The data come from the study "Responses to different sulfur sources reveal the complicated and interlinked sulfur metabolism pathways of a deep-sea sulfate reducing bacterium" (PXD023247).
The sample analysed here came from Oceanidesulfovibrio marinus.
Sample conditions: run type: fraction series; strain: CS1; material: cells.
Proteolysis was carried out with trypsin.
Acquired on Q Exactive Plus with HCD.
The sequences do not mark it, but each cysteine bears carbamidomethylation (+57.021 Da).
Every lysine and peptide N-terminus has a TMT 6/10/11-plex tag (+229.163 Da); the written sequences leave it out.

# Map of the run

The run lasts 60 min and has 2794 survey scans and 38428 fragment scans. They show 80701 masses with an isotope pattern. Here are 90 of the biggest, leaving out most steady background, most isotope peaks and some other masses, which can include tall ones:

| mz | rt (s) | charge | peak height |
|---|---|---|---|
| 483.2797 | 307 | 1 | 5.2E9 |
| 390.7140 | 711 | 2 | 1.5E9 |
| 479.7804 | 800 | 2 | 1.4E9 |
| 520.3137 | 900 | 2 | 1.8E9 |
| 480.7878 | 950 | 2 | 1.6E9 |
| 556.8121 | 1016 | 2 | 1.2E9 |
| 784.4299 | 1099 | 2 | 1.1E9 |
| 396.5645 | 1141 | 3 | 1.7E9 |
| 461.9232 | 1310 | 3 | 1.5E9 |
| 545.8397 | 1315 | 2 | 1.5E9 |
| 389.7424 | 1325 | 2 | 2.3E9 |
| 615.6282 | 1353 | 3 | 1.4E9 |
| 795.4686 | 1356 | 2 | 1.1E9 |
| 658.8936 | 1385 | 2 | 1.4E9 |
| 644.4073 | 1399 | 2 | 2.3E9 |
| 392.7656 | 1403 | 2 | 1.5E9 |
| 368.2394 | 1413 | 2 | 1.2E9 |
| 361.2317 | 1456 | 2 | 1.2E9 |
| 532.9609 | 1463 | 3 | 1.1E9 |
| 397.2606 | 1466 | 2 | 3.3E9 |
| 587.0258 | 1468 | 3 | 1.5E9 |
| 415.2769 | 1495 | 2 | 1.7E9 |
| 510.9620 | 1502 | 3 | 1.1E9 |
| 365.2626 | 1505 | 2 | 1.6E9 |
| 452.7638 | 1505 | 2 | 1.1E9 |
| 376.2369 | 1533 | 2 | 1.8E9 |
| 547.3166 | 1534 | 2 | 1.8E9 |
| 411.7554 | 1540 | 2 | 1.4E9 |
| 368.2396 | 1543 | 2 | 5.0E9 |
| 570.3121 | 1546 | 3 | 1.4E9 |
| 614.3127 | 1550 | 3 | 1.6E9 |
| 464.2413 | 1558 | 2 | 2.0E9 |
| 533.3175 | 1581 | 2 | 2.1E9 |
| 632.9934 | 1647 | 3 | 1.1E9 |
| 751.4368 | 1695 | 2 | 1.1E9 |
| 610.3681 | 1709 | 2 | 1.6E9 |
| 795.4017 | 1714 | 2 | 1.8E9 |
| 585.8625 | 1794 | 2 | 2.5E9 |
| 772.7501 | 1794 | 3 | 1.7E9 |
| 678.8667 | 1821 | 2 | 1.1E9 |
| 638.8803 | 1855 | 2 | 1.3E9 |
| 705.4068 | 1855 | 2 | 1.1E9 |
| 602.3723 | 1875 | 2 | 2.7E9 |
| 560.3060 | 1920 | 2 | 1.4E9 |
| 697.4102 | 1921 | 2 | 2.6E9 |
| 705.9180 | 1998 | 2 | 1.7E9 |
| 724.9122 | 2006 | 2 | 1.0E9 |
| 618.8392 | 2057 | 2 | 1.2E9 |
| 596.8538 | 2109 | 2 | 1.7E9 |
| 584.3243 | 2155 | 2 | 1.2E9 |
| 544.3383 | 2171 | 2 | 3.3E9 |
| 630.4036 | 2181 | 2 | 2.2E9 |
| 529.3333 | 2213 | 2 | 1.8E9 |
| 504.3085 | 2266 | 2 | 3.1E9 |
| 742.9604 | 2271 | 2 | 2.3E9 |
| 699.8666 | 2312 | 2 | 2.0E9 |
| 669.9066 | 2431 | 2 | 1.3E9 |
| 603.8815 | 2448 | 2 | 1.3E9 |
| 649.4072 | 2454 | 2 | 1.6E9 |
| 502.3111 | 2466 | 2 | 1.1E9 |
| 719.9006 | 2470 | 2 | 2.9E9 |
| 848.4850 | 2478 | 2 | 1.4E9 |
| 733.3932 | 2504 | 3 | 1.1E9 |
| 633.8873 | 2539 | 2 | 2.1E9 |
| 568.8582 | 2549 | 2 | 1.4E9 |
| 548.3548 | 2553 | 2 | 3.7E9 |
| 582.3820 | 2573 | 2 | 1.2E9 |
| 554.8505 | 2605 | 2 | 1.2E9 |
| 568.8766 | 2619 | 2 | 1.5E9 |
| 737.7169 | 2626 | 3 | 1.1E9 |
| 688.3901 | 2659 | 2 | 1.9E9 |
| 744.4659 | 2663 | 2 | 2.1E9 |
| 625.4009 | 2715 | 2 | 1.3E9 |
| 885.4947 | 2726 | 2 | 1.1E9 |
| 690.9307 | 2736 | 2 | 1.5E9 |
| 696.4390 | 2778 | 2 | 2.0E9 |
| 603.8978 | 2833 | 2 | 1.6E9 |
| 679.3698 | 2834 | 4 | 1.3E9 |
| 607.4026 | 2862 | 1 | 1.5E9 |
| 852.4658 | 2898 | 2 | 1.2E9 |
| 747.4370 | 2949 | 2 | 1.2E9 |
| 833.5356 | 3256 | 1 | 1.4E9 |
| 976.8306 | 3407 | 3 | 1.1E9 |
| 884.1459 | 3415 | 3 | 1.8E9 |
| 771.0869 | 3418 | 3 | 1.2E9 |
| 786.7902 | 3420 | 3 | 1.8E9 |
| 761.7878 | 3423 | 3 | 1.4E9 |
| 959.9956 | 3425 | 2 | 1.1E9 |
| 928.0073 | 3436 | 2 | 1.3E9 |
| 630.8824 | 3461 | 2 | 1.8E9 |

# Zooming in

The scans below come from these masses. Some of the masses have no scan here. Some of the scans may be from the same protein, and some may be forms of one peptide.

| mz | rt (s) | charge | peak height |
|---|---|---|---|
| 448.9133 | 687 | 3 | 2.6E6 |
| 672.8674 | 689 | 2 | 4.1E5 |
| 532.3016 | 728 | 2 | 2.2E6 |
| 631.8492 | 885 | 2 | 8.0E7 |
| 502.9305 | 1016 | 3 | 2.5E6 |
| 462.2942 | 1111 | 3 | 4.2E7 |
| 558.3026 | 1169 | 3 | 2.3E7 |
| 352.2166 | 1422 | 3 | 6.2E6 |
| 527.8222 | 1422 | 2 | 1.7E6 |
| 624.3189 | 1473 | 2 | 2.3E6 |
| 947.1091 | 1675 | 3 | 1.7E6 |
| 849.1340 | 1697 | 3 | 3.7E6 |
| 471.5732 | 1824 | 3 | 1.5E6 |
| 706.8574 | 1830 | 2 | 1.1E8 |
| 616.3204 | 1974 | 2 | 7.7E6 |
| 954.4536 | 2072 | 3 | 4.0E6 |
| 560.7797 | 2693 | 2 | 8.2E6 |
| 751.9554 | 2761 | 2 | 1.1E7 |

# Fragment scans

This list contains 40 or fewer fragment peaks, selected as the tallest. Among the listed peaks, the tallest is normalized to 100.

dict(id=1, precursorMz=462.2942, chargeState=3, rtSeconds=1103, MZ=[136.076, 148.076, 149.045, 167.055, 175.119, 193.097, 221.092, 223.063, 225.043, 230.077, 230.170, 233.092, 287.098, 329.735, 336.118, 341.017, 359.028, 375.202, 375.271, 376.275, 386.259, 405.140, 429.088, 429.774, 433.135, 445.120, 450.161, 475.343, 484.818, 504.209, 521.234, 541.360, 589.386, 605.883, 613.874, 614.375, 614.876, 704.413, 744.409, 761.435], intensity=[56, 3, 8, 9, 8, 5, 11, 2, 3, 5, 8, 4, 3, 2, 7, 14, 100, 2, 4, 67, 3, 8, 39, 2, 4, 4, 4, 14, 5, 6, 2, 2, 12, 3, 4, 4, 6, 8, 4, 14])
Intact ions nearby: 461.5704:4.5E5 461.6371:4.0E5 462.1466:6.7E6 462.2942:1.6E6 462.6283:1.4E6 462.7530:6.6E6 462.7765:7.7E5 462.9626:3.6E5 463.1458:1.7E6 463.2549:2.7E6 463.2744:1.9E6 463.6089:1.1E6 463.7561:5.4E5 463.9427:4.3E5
Leading candidate: AKPGGVLER
Chance of being right: 0.40
Lower-ranked matches: anything else (confidence 0.60)
From: 3,4-dihydroxy-2-butanone 4-phosphate synthase (ribB, A0A6P1ZCE4), if the peptide is right
Peak labels:
* 175.119 = y1
* 230.170 = whole tag
* 329.735 = b2^2
* 484.818 = b6^2
* 541.360 = b7^2
* 605.883 = b8^2

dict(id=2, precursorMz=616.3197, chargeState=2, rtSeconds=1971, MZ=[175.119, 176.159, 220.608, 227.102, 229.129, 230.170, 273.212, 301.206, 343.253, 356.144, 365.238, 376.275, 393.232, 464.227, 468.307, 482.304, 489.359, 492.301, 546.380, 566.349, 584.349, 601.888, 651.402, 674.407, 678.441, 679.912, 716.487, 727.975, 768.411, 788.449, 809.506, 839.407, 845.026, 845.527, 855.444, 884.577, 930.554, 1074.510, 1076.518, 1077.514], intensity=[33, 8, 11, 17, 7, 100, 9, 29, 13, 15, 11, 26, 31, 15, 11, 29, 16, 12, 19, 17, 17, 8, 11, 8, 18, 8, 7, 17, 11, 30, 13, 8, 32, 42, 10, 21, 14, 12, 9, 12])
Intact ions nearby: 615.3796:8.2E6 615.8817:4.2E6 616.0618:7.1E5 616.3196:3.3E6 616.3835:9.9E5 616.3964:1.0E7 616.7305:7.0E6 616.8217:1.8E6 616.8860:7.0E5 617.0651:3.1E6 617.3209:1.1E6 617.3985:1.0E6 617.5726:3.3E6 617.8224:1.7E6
Leading candidate: YFVESMAR
Chance of being right: 0.98
From: Uncharacterized protein (E8L03_09180, A0ABX6NES0)
Peak labels:
* 175.119 = y1
* 229.129 = y2-NH3
* 230.170 = whole tag
* 365.238 = a1
* 393.232 = b1
* 464.227 = y4
* 768.411 = b4
* 839.407 = y7
* 855.444 = b5

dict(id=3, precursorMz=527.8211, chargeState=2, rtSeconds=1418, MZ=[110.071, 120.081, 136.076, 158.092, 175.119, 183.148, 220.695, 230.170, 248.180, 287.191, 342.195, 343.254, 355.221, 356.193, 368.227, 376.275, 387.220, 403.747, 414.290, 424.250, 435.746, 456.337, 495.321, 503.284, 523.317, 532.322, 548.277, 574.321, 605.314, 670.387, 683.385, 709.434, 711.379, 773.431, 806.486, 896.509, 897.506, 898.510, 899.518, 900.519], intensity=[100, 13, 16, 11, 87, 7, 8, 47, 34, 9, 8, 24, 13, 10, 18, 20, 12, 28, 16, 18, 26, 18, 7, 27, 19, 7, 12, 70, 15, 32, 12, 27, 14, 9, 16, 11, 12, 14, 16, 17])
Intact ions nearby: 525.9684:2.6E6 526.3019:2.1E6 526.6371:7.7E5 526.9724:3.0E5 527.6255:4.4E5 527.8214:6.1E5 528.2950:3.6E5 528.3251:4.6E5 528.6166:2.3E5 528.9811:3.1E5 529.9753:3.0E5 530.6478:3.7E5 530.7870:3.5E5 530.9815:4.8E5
Leading candidate: GHVFPLR
Chance of being right: 0.98
From: 3,4-dihydroxy-2-butanone 4-phosphate synthase (ribB, A0A6P1ZCE4)
Peak labels:
* 110.071 = immonium H
* 120.081 = immonium F
* 158.092 = y1-NH3
* 175.119 = y1
* 230.170 = whole tag
* 287.191 = b1
* 368.227 = y3-NH3
* 424.250 = b2
* 495.321 = a3
* 523.317 = b3
* 532.322 = y4
* 670.387 = b4

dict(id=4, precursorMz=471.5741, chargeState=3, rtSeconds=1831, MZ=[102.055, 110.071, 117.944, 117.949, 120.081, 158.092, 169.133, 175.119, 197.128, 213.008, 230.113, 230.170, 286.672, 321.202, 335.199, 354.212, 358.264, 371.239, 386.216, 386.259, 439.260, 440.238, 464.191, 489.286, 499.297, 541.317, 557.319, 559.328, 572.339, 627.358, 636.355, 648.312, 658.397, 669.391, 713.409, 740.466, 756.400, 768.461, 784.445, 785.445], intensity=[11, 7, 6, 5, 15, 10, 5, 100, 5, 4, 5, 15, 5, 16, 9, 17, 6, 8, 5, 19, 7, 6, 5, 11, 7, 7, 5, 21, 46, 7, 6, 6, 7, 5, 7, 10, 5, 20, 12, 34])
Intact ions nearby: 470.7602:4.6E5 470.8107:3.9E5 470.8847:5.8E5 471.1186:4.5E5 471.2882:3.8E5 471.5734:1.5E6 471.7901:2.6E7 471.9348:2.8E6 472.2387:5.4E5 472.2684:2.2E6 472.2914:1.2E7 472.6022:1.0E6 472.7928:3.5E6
Leading candidate: STAFEALCER
Chance of being right: 0.99
From: Phenylphosphate carboxylase subunit delta (DQK91_20910, A0A6P1ZB04)
Peak labels:
* 102.055 = immonium E
* 120.081 = immonium F
* 158.092 = y1-NH3
* 175.119 = y1
* 230.170 = whole tag
* 464.191 = y3
* 489.286 = b3
* 636.355 = b4
* 648.312 = y5

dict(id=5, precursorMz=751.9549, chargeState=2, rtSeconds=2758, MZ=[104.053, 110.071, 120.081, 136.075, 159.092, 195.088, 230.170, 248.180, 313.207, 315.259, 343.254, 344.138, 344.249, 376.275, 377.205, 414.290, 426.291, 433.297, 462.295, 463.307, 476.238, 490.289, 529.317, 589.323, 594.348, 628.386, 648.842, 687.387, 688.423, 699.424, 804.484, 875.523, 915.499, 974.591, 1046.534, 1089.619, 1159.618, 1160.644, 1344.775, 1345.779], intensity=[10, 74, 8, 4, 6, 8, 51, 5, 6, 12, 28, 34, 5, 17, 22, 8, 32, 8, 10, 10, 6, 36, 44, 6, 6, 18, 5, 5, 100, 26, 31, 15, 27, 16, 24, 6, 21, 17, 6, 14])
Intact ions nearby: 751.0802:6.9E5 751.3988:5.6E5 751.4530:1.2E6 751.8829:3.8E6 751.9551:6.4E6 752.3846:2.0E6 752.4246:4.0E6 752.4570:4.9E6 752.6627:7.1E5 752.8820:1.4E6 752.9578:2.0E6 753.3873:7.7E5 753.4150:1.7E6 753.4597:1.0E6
Leading candidate: IADVAPLMSK
Chance of being right: 0.99
From: Peptidase M48 (E8L03_08090, A0ABX6NH11)
Peak labels:
* 104.053 = immonium M
* 230.170 = whole tag
* 315.259 = a1
* 343.254 = b1
* 376.275 = y1
* 414.290 = b2
* 463.307 = y2
* 529.317 = b3
* 594.348 = y3
* 628.386 = b4
* 699.424 = b5
* 804.484 = y5
* 875.523 = y6
* 974.591 = y7
* 1089.619 = y8
* 1160.644 = y9

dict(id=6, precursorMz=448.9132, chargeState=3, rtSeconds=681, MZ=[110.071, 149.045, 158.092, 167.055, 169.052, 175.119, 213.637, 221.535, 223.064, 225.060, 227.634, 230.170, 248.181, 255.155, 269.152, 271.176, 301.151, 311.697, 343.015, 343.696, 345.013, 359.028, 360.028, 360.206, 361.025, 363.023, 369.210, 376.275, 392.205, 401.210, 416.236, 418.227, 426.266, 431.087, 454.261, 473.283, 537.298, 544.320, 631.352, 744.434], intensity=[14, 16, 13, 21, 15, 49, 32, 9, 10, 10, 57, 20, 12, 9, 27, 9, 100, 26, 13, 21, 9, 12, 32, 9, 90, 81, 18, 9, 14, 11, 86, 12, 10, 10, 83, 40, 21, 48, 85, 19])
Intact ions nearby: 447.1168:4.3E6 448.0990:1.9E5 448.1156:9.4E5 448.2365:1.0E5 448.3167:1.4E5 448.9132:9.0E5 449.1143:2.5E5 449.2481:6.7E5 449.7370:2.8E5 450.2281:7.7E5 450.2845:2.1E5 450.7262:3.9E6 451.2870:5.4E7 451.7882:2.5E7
Leading candidate: SHM(+15.99)ISAGGAIR
Chance of being right: 0.99
From: Histone deacetylase (DQK91_07335, A0A6P1ZJ03)
Peak labels:
* 110.071 = immonium H
* 158.092 = y1-NH3
* 175.119 = y1
* 227.634 = b2^2
* 230.170 = whole tag
* 271.176 = y2-NH3
* 301.151 = b3^2
* 392.205 = b5-H2O^2
* 401.210 = b5^2
* 426.266 = a2
* 454.261 = b2
* 473.283 = y5
* 537.298 = b3-CH4SO
* 544.320 = y6
* 631.352 = y7
* 744.434 = y8

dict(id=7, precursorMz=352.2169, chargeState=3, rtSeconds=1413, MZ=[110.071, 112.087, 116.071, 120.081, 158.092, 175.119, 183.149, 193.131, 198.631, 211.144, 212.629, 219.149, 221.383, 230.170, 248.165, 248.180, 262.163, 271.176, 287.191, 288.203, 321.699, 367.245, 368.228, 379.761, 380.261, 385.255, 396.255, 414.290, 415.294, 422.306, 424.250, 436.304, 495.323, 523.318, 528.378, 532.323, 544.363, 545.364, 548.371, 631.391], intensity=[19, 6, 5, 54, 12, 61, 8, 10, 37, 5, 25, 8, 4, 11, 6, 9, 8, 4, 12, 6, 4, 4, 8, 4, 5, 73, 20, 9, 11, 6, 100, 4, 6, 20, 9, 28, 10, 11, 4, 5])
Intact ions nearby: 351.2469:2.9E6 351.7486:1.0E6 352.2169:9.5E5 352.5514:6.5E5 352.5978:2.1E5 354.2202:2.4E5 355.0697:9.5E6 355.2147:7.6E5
The same neutral mass as scan 3, at another charge and at about the same time. Recurring here: scan 3's b1, b2, b3, y1 and y4.
Leading candidate: GHVFPLR
Chance of being right: 0.99
From: 3,4-dihydroxy-2-butanone 4-phosphate synthase (ribB, A0A6P1ZCE4)
Peak labels:
* 110.071 = immonium H
* 112.087 = immonium R-NH3
* 120.081 = immonium F
* 158.092 = y1-NH3
* 175.119 = y1
* 183.149 = internal PL-CO
* 193.131 = y3^2
* 211.144 = internal PL
* 212.629 = b2^2
* 230.170 = whole tag
* 262.163 = b3^2
* 271.176 = y2-NH3
* 287.191 = b1
* 288.203 = y2
* 367.245 = y3-H2O
* 368.228 = y3-NH3
* 385.255 = y3
* 396.255 = a2
* 424.250 = b2
* 495.323 = a3
* 523.318 = b3
* 532.323 = y4
* 631.391 = y5

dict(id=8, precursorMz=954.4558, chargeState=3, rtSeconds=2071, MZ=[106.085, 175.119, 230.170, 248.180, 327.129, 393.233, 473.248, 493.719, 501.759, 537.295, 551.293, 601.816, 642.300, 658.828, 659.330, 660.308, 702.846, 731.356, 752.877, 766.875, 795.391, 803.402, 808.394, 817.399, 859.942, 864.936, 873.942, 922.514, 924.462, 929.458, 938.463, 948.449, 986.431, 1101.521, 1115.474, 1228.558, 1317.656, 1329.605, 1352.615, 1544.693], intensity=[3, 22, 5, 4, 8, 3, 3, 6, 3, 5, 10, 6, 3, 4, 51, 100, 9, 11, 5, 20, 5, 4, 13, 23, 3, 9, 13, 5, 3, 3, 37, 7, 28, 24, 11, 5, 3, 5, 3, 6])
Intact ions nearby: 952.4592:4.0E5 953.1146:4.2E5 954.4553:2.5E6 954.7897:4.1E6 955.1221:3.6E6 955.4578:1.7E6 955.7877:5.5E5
Leading candidate: no reliable match

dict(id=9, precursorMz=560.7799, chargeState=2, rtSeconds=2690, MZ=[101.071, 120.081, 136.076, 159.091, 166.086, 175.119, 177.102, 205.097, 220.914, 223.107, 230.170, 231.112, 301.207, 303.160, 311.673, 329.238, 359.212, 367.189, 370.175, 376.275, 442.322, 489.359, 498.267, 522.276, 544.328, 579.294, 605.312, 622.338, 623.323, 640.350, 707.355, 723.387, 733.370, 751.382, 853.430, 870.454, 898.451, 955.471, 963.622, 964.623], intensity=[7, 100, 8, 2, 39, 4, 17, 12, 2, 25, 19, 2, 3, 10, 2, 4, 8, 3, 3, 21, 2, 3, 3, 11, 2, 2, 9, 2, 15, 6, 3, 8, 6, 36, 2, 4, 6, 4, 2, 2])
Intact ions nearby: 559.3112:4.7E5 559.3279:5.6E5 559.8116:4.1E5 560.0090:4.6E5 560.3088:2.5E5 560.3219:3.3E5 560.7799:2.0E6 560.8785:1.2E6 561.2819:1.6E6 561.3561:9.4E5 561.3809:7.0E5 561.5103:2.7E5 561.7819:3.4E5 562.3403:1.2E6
Leading candidate: EYTQFGF
Chance of being right: 0.99
From: Histone deacetylase (DQK91_07335, A0A6P1ZJ03)
Peak labels:
* 101.071 = immonium Q
* 120.081 = immonium F
* 136.076 = immonium Y
* 166.086 = y1
* 205.097 = y2-H2O
* 223.107 = y2
* 230.170 = whole tag
* 359.212 = b1
* 370.175 = y3
* 522.276 = b2
* 605.312 = b3-H2O
* 623.323 = b3
* 723.387 = a4
* 733.370 = b4-H2O
* 751.382 = b4
* 870.454 = a5
* 898.451 = b5
* 955.471 = b6

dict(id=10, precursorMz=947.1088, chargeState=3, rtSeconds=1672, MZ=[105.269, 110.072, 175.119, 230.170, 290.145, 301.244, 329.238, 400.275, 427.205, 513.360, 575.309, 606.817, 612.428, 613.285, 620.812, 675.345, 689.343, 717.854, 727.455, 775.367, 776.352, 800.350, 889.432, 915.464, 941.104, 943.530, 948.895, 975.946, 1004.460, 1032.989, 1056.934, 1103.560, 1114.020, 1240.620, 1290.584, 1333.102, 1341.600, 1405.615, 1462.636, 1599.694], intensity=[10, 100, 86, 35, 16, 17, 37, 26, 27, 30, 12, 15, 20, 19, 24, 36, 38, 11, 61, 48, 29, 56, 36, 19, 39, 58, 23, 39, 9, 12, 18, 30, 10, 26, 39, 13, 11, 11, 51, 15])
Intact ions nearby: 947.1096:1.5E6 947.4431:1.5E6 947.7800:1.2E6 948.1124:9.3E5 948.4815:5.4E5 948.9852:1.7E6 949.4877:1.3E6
Leading candidate: VAIVDTDCHHGDGTQDIYWHDR
Chance of being right: 0.99
From: Histone deacetylase (DQK91_07335, A0A6P1ZJ03)
Peak labels:
* 110.072 = immonium H
* 175.119 = y1
* 230.170 = whole tag
* 290.145 = y2
* 301.244 = a1
* 329.238 = b1
* 400.275 = b2
* 427.205 = y3
* 513.360 = b3
* 612.428 = b4
* 613.285 = y4
* 620.812 = b9^2
* 689.343 = b10^2
* 717.854 = b11^2
* 727.455 = b5
* 775.367 = b12^2
* 776.352 = y5
* 800.350 = y13^2
* 889.432 = y6
* 941.104 = prec-H2O^3
* 943.530 = b7
* 948.895 = y15^2
* 975.946 = b16^2
* 1004.460 = y7
* 1056.934 = y17^2
* 1103.560 = b8
* 1114.020 = b18^2
* 1240.620 = b9
* 1290.584 = y10
* 1333.102 = b21^2
* 1405.615 = y11
* 1462.636 = y12
* 1599.694 = y13

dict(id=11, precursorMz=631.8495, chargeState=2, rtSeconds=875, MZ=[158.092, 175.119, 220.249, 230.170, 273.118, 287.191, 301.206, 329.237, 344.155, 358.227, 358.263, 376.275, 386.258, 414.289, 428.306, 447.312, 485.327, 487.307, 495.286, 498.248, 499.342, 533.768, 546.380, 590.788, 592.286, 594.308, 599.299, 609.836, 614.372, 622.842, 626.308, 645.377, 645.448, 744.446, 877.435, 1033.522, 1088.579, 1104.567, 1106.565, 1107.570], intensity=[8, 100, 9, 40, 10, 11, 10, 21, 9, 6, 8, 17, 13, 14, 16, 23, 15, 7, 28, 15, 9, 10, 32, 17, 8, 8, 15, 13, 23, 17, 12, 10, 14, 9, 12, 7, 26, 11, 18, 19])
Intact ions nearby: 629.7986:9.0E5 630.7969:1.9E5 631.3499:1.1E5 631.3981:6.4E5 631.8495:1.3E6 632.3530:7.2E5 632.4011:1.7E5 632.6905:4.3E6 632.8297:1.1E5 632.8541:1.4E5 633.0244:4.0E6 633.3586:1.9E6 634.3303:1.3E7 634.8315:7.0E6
Leading candidate: GVTTGVSAADR
Chance of being right: 0.99
From: 3,4-dihydroxy-2-butanone 4-phosphate synthase (ribB, A0A6P1ZCE4)
Peak labels:
* 158.092 = y1-NH3
* 175.119 = y1
* 230.170 = whole tag
* 273.118 = y2-NH3
* 287.191 = b1
* 344.155 = y3-NH3
* 358.263 = a2
* 386.258 = b2
* 487.307 = b3
* 622.842 = prec-H2O^2
* 645.377 = b5
* 744.446 = b6
* 877.435 = y9
* 1088.579 = b10

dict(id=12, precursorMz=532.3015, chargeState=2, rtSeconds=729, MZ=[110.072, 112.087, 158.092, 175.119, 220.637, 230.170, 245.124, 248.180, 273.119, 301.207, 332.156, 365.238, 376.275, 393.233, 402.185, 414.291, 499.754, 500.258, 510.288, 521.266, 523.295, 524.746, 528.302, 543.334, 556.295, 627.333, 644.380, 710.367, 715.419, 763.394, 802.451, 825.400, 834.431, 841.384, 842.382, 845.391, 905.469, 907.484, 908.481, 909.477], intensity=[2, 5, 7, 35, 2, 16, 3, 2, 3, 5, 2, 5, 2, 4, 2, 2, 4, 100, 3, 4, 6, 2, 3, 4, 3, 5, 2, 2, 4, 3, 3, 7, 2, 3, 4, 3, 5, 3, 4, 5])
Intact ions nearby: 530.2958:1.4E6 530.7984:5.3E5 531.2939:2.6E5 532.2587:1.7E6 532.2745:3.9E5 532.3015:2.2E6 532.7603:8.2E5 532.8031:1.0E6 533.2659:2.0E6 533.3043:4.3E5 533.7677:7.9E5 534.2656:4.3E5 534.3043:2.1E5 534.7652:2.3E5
Leading candidate: ALETASSR
Chance of being right: 0.99
From: Uncharacterized protein (E8L03_09180, A0ABX6NES0)
Peak labels:
* 112.087 = immonium R-NH3
* 158.092 = y1-NH3
* 175.119 = y1
* 230.170 = whole tag
* 245.124 = y2-NH3
* 301.207 = b1
* 332.156 = y3-NH3
* 414.291 = b2
* 521.266 = y5
* 523.295 = prec-H2O^2
* 543.334 = b3
* 644.380 = b4
* 715.419 = b5
* 763.394 = y7
* 802.451 = b6

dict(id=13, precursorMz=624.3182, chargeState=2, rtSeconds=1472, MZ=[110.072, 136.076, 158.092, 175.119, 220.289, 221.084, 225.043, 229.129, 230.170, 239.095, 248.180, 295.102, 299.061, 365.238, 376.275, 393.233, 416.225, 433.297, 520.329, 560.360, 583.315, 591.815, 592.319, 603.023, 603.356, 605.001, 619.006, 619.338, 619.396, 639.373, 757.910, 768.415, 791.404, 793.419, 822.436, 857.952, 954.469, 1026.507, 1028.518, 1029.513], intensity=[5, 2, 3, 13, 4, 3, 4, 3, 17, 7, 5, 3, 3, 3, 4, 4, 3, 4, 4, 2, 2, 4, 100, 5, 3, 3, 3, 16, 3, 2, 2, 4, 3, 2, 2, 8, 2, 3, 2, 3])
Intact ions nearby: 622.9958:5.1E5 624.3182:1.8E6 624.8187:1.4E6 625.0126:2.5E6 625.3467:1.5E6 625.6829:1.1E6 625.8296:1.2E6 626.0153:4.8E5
Relative to scan 2, the neutral mass is about 16.00 Da heavier. Shared peaks include scan 2's b1, b4 and y1.
Leading candidate: YFVESM(+15.99)AR
Chance of being right: 0.90
From: Uncharacterized protein (E8L03_09180, A0ABX6NES0)
Peak labels:
* 136.076 = immonium Y
* 158.092 = y1-NH3
* 175.119 = y1
* 229.129 = y2-NH3
* 230.170 = whole tag
* 365.238 = a1
* 393.233 = b1
* 416.225 = y4-CH4SO
* 592.319 = prec-CH4SO^2
* 639.373 = b3
* 768.415 = b4
* 791.404 = y7-CH4SO

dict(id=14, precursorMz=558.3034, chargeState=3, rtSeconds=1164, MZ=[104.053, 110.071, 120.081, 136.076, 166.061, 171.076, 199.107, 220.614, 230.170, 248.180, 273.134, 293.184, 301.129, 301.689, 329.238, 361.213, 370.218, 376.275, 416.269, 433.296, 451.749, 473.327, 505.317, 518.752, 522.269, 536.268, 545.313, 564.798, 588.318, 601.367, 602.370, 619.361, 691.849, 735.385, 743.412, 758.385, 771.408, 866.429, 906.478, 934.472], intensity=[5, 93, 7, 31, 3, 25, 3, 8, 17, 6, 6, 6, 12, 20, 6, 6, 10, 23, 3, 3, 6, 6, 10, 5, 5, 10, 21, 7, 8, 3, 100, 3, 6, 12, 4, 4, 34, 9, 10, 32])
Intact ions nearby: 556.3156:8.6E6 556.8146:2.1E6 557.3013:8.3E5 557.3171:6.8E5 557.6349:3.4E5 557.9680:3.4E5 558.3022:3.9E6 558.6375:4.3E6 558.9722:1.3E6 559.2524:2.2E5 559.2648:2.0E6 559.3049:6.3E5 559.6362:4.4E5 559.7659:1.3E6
Leading candidate: VSEPEYHPEK
Chance of being right: 0.99
From: Histone deacetylase (DQK91_07335, A0A6P1ZJ03)
Peak labels:
* 110.071 = immonium H
* 136.076 = immonium Y
* 230.170 = whole tag
* 273.134 = internal YH-CO
* 301.129 = internal YH
* 301.689 = y3^2
* 329.238 = b1
* 361.213 = y4-H2O^2
* 370.218 = y4^2
* 376.275 = y1
* 416.269 = b2
* 451.749 = y5^2
* 505.317 = y2
* 536.268 = b7^2
* 545.313 = b3
* 564.798 = y7^2
* 602.370 = y3
* 743.412 = a5
* 771.408 = b5
* 906.478 = a6
* 934.472 = b6

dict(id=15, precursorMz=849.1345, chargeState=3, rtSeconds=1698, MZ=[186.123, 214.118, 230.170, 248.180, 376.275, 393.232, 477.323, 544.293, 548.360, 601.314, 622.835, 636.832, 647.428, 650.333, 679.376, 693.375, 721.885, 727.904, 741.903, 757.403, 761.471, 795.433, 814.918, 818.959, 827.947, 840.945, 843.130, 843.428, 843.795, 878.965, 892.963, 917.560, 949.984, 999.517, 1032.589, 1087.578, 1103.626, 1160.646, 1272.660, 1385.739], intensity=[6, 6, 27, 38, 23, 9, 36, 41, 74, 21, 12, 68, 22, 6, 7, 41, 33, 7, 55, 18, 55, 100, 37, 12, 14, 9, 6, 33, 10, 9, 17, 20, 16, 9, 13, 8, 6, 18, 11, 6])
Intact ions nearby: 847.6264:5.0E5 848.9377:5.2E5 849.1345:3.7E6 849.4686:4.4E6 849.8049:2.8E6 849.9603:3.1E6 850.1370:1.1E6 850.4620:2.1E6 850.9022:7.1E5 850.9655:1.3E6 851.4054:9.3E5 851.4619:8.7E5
Leading candidate: DVERVHFCLPSVETVATK
Chance of being right: 0.90
From: Histone deacetylase (DQK91_07335, A0A6P1ZJ03)
Peak labels:
* 230.170 = whole tag
* 376.275 = y1
* 393.232 = internal RVH
* 477.323 = y2
* 548.360 = y3
* 647.428 = y4
* 843.130 = prec-H2O^3
* 949.984 = b14^2
* 999.517 = b15^2

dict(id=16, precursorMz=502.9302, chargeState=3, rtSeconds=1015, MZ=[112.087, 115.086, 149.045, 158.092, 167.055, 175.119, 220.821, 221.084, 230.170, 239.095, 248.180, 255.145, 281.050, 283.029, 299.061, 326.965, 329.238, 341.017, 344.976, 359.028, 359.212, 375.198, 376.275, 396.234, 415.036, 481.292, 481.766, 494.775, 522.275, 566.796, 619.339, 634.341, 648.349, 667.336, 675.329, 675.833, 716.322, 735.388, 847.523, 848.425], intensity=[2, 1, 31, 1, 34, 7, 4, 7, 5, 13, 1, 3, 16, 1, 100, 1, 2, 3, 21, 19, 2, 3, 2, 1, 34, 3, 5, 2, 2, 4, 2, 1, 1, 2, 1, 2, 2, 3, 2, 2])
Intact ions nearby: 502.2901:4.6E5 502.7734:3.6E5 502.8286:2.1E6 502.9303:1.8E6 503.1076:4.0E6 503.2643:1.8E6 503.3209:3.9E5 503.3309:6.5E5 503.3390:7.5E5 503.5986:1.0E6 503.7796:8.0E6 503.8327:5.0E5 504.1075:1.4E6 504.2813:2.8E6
Leading candidate: EYLRPEDAER
Chance of being right: 0.90
From: Uncharacterized protein (E8L03_09180, A0ABX6NES0)
Peak labels:
* 112.087 = immonium R-NH3
* 158.092 = y1-NH3
* 175.119 = y1
* 230.170 = whole tag
* 359.212 = b1
* 375.198 = y3
* 396.234 = b4^2
* 522.275 = b2
* 566.796 = b7^2
* 716.322 = y6

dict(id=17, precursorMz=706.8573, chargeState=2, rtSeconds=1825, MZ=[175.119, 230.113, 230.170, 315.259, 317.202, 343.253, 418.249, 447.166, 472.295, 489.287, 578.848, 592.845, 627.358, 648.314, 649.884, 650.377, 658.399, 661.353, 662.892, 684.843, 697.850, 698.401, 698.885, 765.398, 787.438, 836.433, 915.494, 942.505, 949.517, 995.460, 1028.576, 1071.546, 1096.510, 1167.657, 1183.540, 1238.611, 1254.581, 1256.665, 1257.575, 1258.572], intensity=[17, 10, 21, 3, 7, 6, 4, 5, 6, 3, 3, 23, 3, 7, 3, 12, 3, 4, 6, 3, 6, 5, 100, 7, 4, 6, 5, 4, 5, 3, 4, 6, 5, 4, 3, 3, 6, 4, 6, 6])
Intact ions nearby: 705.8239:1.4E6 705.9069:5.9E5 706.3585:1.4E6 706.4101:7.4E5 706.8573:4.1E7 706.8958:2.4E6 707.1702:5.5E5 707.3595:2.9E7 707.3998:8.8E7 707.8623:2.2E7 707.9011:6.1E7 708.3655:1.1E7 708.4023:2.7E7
Same neutral mass as scan 4, at another charge and at about the same time. Shared peaks include that scan's b3, y1 and y5.
Leading candidate: STAFEALCER
Chance of being right: 0.99
From: Phenylphosphate carboxylase subunit delta (DQK91_20910, A0A6P1ZB04)
Peak labels:
* 175.119 = y1
* 230.170 = whole tag
* 317.202 = b1
* 418.249 = b2
* 447.166 = y3-NH3
* 489.287 = b3
* 648.314 = y5
* 697.850 = prec-H2O^2
* 765.398 = b5
* 836.433 = b6
* 949.517 = b7
* 995.460 = y8
* 1096.510 = y9

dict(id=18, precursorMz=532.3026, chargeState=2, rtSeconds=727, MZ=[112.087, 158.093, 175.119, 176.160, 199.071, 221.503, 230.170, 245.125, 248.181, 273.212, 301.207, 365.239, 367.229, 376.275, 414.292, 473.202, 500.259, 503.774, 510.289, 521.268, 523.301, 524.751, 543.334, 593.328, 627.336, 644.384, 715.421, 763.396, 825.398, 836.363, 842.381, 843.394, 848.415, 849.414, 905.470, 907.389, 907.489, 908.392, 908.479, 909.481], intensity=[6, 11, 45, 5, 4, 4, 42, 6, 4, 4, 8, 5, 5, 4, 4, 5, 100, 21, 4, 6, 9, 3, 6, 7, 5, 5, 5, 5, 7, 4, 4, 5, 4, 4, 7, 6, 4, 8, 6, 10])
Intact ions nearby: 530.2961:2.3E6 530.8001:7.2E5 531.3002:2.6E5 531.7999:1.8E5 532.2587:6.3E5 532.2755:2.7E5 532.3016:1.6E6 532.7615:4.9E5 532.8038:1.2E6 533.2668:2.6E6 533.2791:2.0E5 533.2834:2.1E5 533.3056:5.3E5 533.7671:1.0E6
Same precursor as scan 12 and at about the same time. Recurring here: scan 12's b1, b2, b3, b4, b5, y1, y5 and y7.
Leading candidate: ALETASSR
Chance of being right: 0.99
From: Uncharacterized protein (E8L03_09180, A0ABX6NES0)
Peak labels:
* 112.087 = immonium R-NH3
* 158.093 = y1-NH3
* 175.119 = y1
* 230.170 = whole tag
* 245.125 = y2-NH3
* 273.212 = a1
* 301.207 = b1
* 414.292 = b2
* 521.268 = y5
* 523.301 = prec-H2O^2
* 543.334 = b3
* 644.384 = b4
* 715.421 = b5
* 763.396 = y7

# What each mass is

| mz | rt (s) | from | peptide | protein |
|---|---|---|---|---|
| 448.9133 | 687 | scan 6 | SHM(+15.99)ISAGGAIR | Histone deacetylase (A0A6P1ZJ03) |
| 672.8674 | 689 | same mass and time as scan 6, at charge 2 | SHM(+15.99)ISAGGAIR | Histone deacetylase (A0A6P1ZJ03) |
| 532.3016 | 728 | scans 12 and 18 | ALETASSR | Uncharacterized protein (A0ABX6NES0) |
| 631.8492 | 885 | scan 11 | GVTTGVSAADR | ribB |
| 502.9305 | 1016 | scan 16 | EYLRPEDAER | Uncharacterized protein (A0ABX6NES0) |
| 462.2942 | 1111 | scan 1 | AKPGGVLER (only a guess) | ribB, if the peptide is right |
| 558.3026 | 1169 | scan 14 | VSEPEYHPEK | Histone deacetylase (A0A6P1ZJ03) |
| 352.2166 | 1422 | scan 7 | GHVFPLR | ribB |
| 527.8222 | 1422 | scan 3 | GHVFPLR | ribB |
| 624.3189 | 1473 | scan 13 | YFVESM(+15.99)AR | Uncharacterized protein (A0ABX6NES0) |
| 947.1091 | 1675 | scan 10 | VAIVDTDCHHGDGTQDIYWHDR | Histone deacetylase (A0A6P1ZJ03) |
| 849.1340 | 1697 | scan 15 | DVERVHFCLPSVETVATK | Histone deacetylase (A0A6P1ZJ03) |
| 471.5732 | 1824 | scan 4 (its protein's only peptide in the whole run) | STAFEALCER | Phenylphosphate carboxylase subunit delta (A0A6P1ZB04) (rests on one peptide) |
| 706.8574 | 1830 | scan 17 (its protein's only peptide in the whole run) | STAFEALCER | Phenylphosphate carboxylase subunit delta (A0A6P1ZB04) (rests on one peptide) |
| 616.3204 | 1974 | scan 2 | YFVESMAR | Uncharacterized protein (A0ABX6NES0) |
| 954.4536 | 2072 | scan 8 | not assigned | - |
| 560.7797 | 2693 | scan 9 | EYTQFGF | Histone deacetylase (A0A6P1ZJ03) |
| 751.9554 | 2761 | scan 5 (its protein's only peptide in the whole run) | IADVAPLMSK | Peptidase M48 (A0ABX6NH11) (rests on one peptide) |

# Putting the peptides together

- Scans 2, 12, 13, 16 and 18: 3 peptides of Uncharacterized protein (E8L03_09180, A0ABX6NES0). These scans cover residues 48-57, 150-157 and 237-244 of its 290 residues.
- Scans 3, 7 and 11: 2 peptides of 3,4-dihydroxy-2-butanone 4-phosphate synthase (ribB, A0A6P1ZCE4). These scans cover residues 104-114 and 135-141 of its 228 residues. Scan 1 may belong here too.
- Scans 6, 9, 10, 14 and 15: 5 peptides of Histone deacetylase (DQK91_07335, A0A6P1ZJ03). These scans cover residues 61-89, 145-166, 300-309 and 433-439 of its 439 residues.